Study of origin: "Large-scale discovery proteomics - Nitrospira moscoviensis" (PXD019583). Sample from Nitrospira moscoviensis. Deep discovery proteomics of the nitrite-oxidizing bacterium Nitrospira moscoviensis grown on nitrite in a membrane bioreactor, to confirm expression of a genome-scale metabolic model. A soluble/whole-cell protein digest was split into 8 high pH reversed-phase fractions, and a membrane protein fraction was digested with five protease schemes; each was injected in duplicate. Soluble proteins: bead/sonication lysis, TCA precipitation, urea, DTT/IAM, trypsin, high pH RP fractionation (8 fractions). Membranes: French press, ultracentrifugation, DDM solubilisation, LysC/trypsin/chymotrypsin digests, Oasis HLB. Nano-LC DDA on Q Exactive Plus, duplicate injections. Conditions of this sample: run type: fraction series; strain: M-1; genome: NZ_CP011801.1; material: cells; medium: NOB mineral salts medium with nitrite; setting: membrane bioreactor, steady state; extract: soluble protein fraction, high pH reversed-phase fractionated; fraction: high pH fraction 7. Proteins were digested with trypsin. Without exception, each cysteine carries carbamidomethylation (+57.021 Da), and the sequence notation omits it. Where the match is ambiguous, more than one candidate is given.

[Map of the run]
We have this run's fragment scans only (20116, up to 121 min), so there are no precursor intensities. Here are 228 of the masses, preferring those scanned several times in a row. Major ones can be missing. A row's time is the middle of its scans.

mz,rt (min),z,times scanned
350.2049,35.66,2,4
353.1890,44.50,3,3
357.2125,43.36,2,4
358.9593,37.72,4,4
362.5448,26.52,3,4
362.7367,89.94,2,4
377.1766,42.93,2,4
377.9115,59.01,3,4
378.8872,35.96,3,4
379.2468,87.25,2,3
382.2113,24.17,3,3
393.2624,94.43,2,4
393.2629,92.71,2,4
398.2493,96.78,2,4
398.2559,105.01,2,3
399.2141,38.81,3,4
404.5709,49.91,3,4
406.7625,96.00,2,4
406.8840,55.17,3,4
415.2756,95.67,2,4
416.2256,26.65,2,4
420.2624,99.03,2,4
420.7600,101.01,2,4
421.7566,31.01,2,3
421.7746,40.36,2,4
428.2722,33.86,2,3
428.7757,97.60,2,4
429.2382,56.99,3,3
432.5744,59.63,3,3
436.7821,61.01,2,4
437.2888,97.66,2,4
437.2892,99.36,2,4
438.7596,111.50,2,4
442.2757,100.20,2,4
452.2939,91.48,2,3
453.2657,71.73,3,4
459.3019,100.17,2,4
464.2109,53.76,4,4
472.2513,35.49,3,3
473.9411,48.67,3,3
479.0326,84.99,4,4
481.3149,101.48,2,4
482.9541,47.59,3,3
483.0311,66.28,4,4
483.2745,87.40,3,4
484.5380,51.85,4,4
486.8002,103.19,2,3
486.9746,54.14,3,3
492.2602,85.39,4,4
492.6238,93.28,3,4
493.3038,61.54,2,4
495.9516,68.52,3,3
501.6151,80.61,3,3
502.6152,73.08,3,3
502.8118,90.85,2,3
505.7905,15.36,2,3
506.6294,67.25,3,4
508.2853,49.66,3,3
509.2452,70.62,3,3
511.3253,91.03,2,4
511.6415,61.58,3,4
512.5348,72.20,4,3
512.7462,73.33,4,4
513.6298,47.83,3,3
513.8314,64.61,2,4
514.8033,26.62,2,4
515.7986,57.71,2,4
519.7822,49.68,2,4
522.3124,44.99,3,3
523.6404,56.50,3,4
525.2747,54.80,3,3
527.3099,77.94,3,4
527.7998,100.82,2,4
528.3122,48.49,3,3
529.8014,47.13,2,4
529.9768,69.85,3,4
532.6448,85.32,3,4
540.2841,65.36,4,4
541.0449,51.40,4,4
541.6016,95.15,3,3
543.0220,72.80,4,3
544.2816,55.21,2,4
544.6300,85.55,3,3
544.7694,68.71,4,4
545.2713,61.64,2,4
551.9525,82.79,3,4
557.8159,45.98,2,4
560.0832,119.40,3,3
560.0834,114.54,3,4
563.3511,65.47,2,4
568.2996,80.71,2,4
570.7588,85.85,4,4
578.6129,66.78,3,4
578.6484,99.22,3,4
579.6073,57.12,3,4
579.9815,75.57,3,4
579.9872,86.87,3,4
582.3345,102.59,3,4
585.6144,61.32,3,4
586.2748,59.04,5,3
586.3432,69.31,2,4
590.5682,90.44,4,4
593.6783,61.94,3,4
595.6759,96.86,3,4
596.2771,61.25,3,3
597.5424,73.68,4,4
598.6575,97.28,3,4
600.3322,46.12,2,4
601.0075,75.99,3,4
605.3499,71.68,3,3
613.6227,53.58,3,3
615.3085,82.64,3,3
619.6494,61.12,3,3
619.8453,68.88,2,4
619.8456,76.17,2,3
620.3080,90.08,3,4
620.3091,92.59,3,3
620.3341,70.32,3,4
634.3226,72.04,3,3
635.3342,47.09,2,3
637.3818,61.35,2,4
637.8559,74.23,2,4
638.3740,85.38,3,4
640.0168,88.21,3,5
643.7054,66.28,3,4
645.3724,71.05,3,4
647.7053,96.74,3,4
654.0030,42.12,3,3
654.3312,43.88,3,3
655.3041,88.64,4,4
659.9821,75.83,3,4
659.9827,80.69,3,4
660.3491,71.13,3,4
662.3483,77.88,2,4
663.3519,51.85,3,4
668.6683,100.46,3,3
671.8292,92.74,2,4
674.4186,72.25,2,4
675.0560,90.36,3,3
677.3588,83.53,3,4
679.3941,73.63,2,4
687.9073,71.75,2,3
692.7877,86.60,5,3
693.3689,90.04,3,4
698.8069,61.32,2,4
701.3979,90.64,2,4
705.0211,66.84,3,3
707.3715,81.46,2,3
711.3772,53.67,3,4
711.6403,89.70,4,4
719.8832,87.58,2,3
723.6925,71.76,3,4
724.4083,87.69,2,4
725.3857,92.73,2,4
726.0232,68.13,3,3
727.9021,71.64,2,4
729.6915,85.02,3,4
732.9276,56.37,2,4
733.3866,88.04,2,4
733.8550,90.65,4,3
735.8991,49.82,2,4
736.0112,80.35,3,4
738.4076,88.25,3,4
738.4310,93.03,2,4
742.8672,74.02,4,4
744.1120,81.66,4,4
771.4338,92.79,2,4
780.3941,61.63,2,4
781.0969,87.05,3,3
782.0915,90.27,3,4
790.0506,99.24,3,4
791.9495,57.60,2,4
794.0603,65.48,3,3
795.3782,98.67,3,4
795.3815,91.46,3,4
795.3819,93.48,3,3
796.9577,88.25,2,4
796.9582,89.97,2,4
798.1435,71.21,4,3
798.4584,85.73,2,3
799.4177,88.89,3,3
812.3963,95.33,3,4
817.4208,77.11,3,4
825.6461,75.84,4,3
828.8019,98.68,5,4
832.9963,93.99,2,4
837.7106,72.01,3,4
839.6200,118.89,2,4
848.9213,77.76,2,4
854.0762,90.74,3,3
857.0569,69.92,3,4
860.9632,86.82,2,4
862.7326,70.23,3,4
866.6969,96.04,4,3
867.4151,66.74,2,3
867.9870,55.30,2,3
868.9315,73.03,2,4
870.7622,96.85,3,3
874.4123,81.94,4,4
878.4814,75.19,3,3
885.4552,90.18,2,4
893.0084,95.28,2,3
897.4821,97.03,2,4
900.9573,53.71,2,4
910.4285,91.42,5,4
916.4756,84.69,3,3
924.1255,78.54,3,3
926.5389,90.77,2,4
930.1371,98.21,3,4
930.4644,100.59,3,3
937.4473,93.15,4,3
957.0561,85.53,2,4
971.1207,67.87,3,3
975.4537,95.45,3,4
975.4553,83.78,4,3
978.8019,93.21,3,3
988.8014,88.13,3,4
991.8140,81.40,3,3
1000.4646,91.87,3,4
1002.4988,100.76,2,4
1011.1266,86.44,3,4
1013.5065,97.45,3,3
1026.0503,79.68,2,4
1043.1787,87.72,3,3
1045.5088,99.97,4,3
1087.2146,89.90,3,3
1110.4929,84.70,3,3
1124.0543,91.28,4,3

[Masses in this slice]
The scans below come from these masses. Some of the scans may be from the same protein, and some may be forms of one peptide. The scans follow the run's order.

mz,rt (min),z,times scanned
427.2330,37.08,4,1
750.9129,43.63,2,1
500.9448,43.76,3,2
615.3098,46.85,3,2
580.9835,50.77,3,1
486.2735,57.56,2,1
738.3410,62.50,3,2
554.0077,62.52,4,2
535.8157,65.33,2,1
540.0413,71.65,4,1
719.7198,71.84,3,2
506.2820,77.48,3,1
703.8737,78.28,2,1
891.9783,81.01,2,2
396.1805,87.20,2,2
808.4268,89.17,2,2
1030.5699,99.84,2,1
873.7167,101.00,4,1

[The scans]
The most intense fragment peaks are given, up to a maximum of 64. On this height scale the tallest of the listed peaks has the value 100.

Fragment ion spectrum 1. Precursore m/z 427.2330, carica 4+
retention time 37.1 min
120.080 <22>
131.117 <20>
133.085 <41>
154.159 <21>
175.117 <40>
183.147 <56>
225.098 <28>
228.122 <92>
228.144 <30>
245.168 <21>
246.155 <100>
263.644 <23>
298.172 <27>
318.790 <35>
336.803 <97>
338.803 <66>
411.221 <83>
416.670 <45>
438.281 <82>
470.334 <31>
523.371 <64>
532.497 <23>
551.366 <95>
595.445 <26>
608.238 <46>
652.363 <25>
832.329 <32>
Annotation:
mz,ion
175.117,y1
246.155,y2
608.238,y5
832.329,y7
416.670,y7(2+)
228.144,b2
438.281,b4
551.366,b5
523.371,a5
298.172,internal-PLS
Proposed peptide: ARPLILPLSHCSDAR (confidence 99%)
From: Phosphoenolpyruvate synthase (ppsA, A0A0K2G7D9)

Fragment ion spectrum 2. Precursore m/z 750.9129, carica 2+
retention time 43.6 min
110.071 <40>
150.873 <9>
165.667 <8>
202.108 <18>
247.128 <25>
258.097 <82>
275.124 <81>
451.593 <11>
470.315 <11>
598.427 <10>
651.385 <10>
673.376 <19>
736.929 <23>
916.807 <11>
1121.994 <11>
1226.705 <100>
Annotation:
mz,ion
1226.705,y12
275.124,b2
673.376,y13-H2O(2+)
247.128,a2
110.071,immonium H
Proposed peptide: HHPGSILSLTVSPR (confidence 60%) or something unlisted (confidence 40%)
From: Putative 23S rRNA methyltransferase RlmB (NITMOv2_3165, A0A0K2GFD9), if the peptide is right

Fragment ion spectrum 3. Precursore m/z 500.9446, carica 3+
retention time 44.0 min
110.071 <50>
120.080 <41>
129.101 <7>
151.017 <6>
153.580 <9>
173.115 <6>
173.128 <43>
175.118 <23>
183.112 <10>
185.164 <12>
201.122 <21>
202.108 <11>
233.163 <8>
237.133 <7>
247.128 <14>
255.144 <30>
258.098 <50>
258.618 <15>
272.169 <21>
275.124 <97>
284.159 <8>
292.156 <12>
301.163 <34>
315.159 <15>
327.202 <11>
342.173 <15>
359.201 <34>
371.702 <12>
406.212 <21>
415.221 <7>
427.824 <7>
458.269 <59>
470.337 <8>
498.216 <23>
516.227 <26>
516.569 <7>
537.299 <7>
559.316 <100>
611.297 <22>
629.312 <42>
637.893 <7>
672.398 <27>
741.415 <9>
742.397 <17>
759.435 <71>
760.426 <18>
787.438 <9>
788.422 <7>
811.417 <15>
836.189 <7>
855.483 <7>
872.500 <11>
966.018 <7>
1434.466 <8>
Annotation:
mz,ion
175.118,y1
272.169,y2
359.201,y3
458.269,y4
559.316,y5
672.398,y6
759.435,y7
275.124,b2
516.227,b5
258.618,b5(2+)
629.312,b6
315.159,b6(2+)
742.397,b7
371.702,b7(2+)
415.221,b8(2+)
255.144,y2-NH3
342.173,y3-NH3
741.415,y7-H2O
855.483,y8-NH3
498.216,b5-H2O
611.297,b6-H2O
811.417,b8-H2O
406.212,b8-H2O(2+)
247.128,a2
173.128,internal-SI-CO
183.112,internal-SI-H2O
201.122,internal-SI
284.159,internal-VSP
110.071,immonium H
Proposed peptide: HHPGSILSLTVSPR (confidence 99%)
From: Putative 23S rRNA methyltransferase RlmB (NITMOv2_3165, A0A0K2GFD9)

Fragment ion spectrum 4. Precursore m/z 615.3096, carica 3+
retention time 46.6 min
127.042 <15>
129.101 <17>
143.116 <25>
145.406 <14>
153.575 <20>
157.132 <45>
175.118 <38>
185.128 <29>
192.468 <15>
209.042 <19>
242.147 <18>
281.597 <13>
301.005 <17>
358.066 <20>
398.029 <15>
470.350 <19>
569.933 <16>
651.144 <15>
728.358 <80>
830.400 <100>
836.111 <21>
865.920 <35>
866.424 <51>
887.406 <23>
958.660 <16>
Annotation:
mz,ion
175.118,y1
830.400,y12(2+)
865.920,y13(2+)
185.128,b2
157.132,a2
866.424,y13(2+) M+1
Proposed peptide: LADQFM(+15.99)PVRREFYR (confidence 55%) or something unlisted (confidence 45%)
From: Uncharacterized protein (NITMOv2_0666, A0A0K2G911), if the peptide is right

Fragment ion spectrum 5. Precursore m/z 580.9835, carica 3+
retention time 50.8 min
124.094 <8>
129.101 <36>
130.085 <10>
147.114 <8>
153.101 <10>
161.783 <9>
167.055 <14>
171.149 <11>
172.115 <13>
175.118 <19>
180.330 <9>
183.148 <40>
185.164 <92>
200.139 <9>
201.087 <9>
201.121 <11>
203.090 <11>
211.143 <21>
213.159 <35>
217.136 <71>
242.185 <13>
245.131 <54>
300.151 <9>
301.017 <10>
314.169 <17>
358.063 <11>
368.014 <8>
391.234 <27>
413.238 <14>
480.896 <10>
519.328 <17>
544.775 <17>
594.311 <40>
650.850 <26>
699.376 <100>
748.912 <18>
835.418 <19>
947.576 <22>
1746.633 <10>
Annotation:
mz,ion
175.118,y1
544.775,y9(2+)
594.311,y10(2+)
650.850,y11(2+)
699.376,y12(2+)
748.912,y13(2+)
245.131,b2
217.136,a2
Proposed peptide: MLVPIVVEQTNRGER (confidence 90%)
From: ATP-dependent Clp protease proteolytic subunit (clpP, A0A0K2G6Z7)

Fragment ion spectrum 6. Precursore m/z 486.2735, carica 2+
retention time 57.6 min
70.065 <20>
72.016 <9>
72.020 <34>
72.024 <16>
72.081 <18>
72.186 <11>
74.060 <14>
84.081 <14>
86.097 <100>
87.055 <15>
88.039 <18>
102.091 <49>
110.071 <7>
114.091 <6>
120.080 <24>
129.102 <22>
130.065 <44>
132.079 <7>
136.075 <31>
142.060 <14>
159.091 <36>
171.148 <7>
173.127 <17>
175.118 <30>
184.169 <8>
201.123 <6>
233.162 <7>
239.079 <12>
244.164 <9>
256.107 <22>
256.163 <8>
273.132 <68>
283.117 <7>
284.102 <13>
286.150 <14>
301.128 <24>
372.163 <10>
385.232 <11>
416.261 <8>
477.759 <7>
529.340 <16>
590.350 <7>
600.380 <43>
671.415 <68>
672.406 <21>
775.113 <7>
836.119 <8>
Annotation:
mz,ion
175.118,y1
416.261,y3
529.340,y4
600.380,y5
671.415,y6
301.128,b2
372.163,b3
286.150,y2-NH3
283.117,b2-H2O
284.102,b2-NH3
87.055,a1
273.132,a2
477.759,prec-NH3(2+)
256.163,internal-AAL
86.097,immonium L/I
159.091,immonium W
Proposed peptide: NWAALIQR (confidence 99%)
From: Phosphoenolpyruvate synthase (ppsA, A0A0K2G7D9)

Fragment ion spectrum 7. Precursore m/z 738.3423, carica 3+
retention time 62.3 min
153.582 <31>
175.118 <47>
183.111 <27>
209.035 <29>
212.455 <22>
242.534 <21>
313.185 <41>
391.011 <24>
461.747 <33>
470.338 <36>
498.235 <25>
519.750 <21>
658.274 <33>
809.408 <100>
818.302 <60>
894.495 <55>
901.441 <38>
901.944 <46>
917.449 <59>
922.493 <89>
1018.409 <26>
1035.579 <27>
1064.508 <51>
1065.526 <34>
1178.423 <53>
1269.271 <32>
Annotation:
mz,ion
175.118,y1
498.235,y4
658.274,y5
818.302,y6
1018.409,y8
809.408,b8
922.493,b9
461.747,b9(2+)
1035.579,b10
894.495,a9
Proposed peptide: RPCPALGGLICSLCCGEHR (confidence 90%)
From: Uncharacterized protein (NITMOv2_0666, A0A0K2G911)

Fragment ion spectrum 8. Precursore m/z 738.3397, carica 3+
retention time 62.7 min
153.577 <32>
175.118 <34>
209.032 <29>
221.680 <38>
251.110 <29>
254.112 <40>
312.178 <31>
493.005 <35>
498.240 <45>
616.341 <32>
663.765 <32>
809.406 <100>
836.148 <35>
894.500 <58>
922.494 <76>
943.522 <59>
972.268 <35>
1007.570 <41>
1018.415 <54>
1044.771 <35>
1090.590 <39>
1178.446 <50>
Same precursor as scan 7 and at about the same time. The peaks in common include scan 7's b8, b9, y1, y4 and y8.
Annotation:
mz,ion
175.118,y1
312.178,y2
498.240,y4
1018.415,y8
1178.446,y9
809.406,b8
922.494,b9
894.500,a9
Proposed peptide: RPCPALGGLICSLCCGEHR (confidence 90%)
From: Uncharacterized protein (NITMOv2_0666, A0A0K2G911)

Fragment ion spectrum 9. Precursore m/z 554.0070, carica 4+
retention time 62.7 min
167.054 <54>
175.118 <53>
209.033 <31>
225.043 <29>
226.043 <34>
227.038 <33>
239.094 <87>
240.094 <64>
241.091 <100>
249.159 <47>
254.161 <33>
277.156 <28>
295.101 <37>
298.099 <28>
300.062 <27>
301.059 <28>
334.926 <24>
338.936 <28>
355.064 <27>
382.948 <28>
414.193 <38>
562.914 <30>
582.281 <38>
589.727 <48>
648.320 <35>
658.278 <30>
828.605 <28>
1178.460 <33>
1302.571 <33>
Annotation:
mz,ion
175.118,y1
658.278,y5
1178.460,y9
589.727,y9(2+)
254.161,b2
414.193,b3
582.281,b5
Proposed peptide: RPCPALGGLICSLCCGEHR (confidence 90%)
From: Uncharacterized protein (NITMOv2_0666, A0A0K2G911)

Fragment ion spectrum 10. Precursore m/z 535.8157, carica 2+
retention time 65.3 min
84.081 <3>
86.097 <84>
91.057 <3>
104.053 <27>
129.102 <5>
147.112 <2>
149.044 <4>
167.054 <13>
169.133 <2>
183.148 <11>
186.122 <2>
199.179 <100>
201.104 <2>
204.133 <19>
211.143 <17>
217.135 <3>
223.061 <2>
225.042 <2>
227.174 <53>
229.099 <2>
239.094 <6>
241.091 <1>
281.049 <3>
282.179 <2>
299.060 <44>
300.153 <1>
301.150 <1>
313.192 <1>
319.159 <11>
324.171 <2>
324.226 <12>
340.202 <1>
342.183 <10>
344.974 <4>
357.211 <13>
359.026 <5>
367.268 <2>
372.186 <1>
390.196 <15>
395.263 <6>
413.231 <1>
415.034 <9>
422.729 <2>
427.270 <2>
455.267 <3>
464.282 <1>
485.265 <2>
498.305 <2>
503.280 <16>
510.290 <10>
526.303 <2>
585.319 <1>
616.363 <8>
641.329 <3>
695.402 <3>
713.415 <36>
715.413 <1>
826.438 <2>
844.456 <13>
Annotation:
mz,ion
147.112,y1
204.133,y2
319.159,y3
390.196,y4
503.280,y5
616.363,y6
713.415,y7
357.211,y7(2+)
844.456,y8
422.729,y8(2+)
227.174,b2
455.267,b4
129.102,y1-H2O
186.122,y2-H2O
301.150,y3-H2O
372.186,y4-H2O
485.265,y5-H2O
695.402,y7-H2O
826.438,y8-H2O
340.202,b3-H2O
199.179,a2
427.270,a4
183.148,internal-PL-CO
201.104,internal-MP-CO
211.143,internal-PL
229.099,internal-MP
300.153,internal-LAD
324.226,internal-PLL
342.183,internal-IMP
395.263,internal-PLLA
510.290,internal-PLLAD
84.081,immonium K-NH3
86.097,immonium L/I
104.053,immonium M
Proposed peptide: LIMPLLADGK (confidence 99%)
From: Transcriptional regulatory protein DevR (DosR) (devR, A0A0K2G7Q0)

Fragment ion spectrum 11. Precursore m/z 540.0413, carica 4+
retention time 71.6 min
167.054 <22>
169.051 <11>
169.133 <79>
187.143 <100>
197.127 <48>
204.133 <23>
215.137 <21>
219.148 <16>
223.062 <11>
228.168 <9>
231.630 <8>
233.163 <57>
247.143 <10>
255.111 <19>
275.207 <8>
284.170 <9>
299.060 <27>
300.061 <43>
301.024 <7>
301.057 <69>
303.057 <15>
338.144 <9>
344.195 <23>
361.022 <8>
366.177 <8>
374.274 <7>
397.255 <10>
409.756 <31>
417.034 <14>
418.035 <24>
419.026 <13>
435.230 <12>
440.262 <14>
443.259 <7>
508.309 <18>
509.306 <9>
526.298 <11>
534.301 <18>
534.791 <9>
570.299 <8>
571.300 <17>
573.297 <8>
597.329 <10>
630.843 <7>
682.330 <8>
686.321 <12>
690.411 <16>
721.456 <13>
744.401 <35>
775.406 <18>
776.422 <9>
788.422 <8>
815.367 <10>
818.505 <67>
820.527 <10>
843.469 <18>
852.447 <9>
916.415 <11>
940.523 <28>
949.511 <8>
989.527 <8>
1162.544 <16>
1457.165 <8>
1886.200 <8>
Annotation:
mz,ion
397.255,y3
526.298,y4
597.329,y5
744.401,y6
843.469,y7
940.523,y8
215.137,b2
989.527,b10
197.127,b2-H2O
534.791,b11-H2O(2+)
187.143,a2
338.144,internal-AEH
344.195,internal-PVF
435.230,internal-SPLH
Proposed peptide: TLSPLHVPSGPMPVFAEHLK (confidence 90%)
From: Uncharacterized protein (NITMOv2_0666, A0A0K2G911)

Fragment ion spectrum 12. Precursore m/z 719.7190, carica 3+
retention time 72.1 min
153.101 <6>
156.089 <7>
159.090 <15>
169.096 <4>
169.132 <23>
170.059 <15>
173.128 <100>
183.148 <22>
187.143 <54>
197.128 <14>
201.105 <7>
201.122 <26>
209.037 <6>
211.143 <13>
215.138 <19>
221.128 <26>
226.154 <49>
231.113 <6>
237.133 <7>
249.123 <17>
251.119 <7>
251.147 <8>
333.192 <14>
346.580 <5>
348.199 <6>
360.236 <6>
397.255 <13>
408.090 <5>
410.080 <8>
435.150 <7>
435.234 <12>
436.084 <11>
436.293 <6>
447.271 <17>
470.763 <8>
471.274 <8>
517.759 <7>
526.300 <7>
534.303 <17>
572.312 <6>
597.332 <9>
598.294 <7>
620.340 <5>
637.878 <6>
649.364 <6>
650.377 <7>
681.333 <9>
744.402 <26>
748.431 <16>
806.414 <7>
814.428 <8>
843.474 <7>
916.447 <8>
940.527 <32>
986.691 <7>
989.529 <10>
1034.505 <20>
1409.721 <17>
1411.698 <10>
Same neutral mass as scan 11, in a different charge state and at about the same time. Shared peaks include scan 11's b2, b10, y3, y4, y5, y6, y7 and y8.
Annotation:
mz,ion
397.255,y3
526.300,y4
597.332,y5
744.402,y6
843.474,y7
940.527,y8
470.763,y8(2+)
1409.721,y13
215.138,b2
649.364,b6
748.431,b7
989.529,b10
814.428,y15-H2O(2+)
197.128,b2-H2O
187.143,a2
348.199,internal-PLH
435.234,internal-SPLH
447.271,internal-PLHV
681.333,internal-PVFAEH
Proposed peptide: TLSPLHVPSGPMPVFAEHLK (confidence 99%)
From: Uncharacterized protein (NITMOv2_0666, A0A0K2G911)

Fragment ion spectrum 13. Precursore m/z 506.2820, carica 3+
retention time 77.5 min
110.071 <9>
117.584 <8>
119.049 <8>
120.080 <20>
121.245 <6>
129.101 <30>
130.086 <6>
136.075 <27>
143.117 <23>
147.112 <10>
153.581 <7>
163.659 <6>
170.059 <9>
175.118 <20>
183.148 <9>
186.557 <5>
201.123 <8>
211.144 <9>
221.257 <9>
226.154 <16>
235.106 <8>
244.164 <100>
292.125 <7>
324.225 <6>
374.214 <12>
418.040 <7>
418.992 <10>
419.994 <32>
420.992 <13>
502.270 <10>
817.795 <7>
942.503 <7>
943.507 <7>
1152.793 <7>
Annotation: none made
Proposed peptide: no peptide assigned

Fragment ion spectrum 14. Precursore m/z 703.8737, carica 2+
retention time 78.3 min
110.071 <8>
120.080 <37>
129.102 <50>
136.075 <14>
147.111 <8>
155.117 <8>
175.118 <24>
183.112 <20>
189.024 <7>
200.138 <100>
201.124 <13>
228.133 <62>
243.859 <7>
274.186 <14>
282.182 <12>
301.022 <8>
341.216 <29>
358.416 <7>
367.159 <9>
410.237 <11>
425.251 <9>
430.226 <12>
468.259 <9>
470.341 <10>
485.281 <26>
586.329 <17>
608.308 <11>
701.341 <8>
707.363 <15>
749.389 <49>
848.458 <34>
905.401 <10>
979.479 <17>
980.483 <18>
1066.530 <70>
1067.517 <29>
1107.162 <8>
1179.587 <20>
Annotation:
mz,ion
175.118,y1
485.281,y5
586.329,y6
749.389,y7
848.458,y8
1066.530,y10
228.133,b2
341.216,b3
468.259,y5-NH3
410.237,b4-H2O
200.138,a2
183.112,internal-LS-H2O
201.124,internal-LS
136.075,immonium Y
Proposed peptide: NLLSMVYTPGVGR (confidence 99%)
From: Malate dehydrogenase (Oxaloacetate-decarboxylating) (maeA, A0A0K2GC35)

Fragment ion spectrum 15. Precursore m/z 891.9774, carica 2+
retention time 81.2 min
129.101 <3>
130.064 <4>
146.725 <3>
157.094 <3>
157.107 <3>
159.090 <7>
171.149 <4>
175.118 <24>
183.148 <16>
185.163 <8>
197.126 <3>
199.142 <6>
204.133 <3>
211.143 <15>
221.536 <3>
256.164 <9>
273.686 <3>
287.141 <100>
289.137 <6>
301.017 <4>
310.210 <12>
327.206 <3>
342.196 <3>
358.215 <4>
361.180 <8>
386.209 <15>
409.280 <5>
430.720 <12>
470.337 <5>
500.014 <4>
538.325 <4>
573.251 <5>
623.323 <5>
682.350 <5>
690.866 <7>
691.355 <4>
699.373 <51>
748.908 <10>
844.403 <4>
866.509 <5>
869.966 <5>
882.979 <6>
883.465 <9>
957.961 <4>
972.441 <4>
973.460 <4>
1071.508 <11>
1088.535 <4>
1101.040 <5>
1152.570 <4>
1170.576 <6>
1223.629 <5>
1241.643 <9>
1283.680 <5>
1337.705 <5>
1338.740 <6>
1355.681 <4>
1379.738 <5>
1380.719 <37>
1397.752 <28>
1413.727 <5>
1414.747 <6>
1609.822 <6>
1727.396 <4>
Against scan 5, the neutral mass is about 42.01 Da heavier. The peaks in common include that scan's y1, y12(2+) and y13(2+). Moved by the same mass: that scan's b2 to 287.141.
Annotation:
mz,ion
175.118,y1
361.180,y3
430.720,y7(2+)
1088.535,y9
1397.752,y12
699.373,y12(2+)
748.908,y13(2+)
287.141,b2
386.209,b3
157.107,y1-H2O
972.441,y8-NH3
1071.508,y9-NH3
1170.576,y10-NH3
1379.738,y12-H2O
1380.719,y12-NH3
690.866,y12-NH3(2+)
358.215,a3
883.465,prec-NH3(2+)
171.149,internal-VV-CO
183.148,internal-PI-CO
197.126,internal-VP
199.142,internal-VV
211.143,internal-PI
310.210,internal-LVP
409.280,internal-VPIV
538.325,internal-PIVVE
Proposed peptide: (+42.01)-MLVPIVVEQTNRGER (confidence 90%)
From: ATP-dependent Clp protease proteolytic subunit (clpP, A0A0K2G6Z7)

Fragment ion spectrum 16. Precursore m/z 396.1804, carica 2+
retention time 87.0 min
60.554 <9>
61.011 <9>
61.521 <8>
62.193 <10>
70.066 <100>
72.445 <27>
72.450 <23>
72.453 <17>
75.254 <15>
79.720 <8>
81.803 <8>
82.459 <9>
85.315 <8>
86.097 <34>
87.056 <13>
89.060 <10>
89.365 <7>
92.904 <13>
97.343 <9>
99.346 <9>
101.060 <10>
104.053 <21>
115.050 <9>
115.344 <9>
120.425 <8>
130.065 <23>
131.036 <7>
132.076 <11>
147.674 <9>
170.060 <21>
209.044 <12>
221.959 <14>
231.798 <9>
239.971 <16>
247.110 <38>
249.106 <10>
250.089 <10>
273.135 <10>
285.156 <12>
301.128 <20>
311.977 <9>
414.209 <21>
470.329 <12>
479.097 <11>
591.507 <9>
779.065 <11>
Annotation: none made
Proposed peptide: no confident match

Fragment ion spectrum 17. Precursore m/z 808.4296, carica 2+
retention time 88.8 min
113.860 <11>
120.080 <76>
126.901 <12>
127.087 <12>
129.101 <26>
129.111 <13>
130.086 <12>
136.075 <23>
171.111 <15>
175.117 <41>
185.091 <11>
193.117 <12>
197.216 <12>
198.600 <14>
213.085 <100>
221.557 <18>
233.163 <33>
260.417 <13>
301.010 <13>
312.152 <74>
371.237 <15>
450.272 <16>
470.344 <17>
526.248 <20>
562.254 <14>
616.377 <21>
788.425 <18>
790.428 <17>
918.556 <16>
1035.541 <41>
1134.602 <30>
Annotation: none made
Proposed peptide: unknown

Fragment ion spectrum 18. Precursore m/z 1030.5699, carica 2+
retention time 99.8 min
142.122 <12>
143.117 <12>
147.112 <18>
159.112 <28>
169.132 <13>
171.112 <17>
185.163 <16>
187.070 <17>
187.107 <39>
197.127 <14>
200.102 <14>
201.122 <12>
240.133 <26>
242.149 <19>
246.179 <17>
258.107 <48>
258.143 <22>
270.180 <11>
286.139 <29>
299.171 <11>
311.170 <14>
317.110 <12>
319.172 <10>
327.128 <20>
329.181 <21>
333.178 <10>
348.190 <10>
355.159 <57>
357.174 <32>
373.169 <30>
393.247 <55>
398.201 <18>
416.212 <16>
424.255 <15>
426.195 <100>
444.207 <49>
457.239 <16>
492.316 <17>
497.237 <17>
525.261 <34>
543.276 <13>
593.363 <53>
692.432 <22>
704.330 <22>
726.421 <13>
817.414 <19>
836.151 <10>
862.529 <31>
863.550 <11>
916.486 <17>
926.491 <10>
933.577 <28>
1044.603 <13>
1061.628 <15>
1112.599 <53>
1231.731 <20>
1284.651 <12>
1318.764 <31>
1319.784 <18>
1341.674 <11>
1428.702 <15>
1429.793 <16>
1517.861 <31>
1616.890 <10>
Annotation:
mz,ion
147.112,y1
246.179,y2
393.247,y3
492.316,y4
593.363,y5
692.432,y6
862.529,y8
933.577,y9
1061.628,y10
1231.731,y12
1318.764,y13
1517.861,y15
187.107,b2
258.143,b3
373.169,b4
444.207,b5
543.276,b6
1044.603,y10-NH3
1429.793,y14-NH3
240.133,b3-H2O
355.159,b4-H2O
426.195,b5-H2O
525.261,b6-H2O
159.112,a2
416.212,a5
143.117,internal-VA-CO
171.112,internal-VA
187.070,internal-AD
200.102,internal-AQ
201.122,internal-VT
242.149,internal-LQ
258.107,internal-ADA
270.180,internal-GLV
286.139,internal-VAD
299.171,internal-VAQ
348.190,internal-TVF
357.174,internal-VADA
Proposed peptide: SVADAVAQSGLQAGLVTVFVK (confidence 99%)
From: YjbQ family protein (NITMOv2_0798, A0A0K2G8E6)

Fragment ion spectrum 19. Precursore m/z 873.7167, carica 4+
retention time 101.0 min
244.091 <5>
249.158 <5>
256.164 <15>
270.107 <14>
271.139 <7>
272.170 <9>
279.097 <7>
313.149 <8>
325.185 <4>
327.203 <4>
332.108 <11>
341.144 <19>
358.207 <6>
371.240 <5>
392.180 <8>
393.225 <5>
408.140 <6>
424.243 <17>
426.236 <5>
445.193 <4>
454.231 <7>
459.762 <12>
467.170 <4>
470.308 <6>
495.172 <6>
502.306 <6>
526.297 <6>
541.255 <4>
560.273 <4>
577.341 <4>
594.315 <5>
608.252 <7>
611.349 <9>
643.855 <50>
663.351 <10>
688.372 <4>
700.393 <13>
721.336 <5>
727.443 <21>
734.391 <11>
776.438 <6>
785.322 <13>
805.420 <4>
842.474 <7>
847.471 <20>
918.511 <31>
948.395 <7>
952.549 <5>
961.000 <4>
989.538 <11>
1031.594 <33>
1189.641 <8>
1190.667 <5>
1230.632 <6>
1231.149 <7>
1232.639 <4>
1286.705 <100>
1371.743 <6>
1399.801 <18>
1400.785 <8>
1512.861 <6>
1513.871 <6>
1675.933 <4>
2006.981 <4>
Annotation:
mz,ion
272.170,y2
371.240,y3
470.308,y4
727.443,y6
842.474,y7
989.538,y8
1189.641,y10
1286.705,y11
643.855,y11(2+)
1399.801,y12
700.393,y12(2+)
1512.861,y13
1675.933,y14
1230.632,y22(2+)
256.164,b3
327.203,b4
526.297,b6
847.471,b9
424.243,b9(2+)
918.511,b10
459.762,b10(2+)
1031.594,b11
1371.743,b15
734.391,b16-NH3(2+)
244.091,internal-DGA
270.107,internal-PDG
271.139,internal-AAQ
279.097,internal-DY
332.108,internal-SED
341.144,internal-PDGA
392.180,internal-DYI
393.225,internal-AIAH
408.140,internal-EDY
445.193,internal-LSED
454.231,internal-PDGAL
495.172,internal-SEDY
560.273,internal-PSLFD
1513.871,y13 M+1
Proposed peptide: LAAAQAIAHAIPDGALSEDYIIPSLFDKEVVPR picked at isotope +1 (confidence 98%)
From: Malate dehydrogenase (Oxaloacetate-decarboxylating) (maeA, A0A0K2GC35)

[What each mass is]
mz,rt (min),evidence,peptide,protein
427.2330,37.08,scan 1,ARPLILPLSHCSDAR,ppsA
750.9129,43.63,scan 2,HHPGSILSLTVSPR (uncertain),"Putative 23S rRNA methyltransferase RlmB (A0A0K2GFD9), if the peptide is right"
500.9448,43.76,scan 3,HHPGSILSLTVSPR,Putative 23S rRNA methyltransferase RlmB (A0A0K2GFD9)
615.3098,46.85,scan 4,LADQFM(+15.99)PVRREFYR (uncertain),"Uncharacterized protein (A0A0K2G911), if the peptide is right"
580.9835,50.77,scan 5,MLVPIVVEQTNRGER,clpP
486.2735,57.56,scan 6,NWAALIQR,ppsA
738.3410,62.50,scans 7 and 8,RPCPALGGLICSLCCGEHR,Uncharacterized protein (A0A0K2G911)
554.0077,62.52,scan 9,RPCPALGGLICSLCCGEHR,Uncharacterized protein (A0A0K2G911)
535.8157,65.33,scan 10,LIMPLLADGK,devR
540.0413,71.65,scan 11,TLSPLHVPSGPMPVFAEHLK,Uncharacterized protein (A0A0K2G911)
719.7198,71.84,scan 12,TLSPLHVPSGPMPVFAEHLK,Uncharacterized protein (A0A0K2G911)
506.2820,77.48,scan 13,not assigned,-
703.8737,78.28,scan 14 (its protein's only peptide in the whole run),NLLSMVYTPGVGR,maeA (rests on one peptide)
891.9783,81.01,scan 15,(+42.01)-MLVPIVVEQTNRGER,clpP
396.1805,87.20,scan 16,not assigned,-
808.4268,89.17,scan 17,not assigned,-
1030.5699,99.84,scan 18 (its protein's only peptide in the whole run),SVADAVAQSGLQAGLVTVFVK,YjbQ family protein (A0A0K2G8E6) (rests on one peptide)
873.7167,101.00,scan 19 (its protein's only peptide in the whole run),LAAAQAIAHAIPDGALSEDYIIPSLFDKEVVPR picked at isotope +1,maeA (rests on one peptide)

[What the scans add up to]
- Scans 1 and 6: 2 peptides of Phosphoenolpyruvate synthase (ppsA, A0A0K2G7D9). These scans cover residues 2-16 and 723-730 of its 876 residues.
- Scans 7, 8, 9, 11 and 12: 2 peptides of Uncharacterized protein (NITMOv2_0666, A0A0K2G911). These scans cover residues 14-32 and 115-134 of its 232 residues. Scan 4 may belong here too.
- Scans 14 and 19: 2 peptides of Malate dehydrogenase (Oxaloacetate-decarboxylating) (maeA, A0A0K2GC35). These scans cover residues 108-120 and 419-451 of its 478 residues.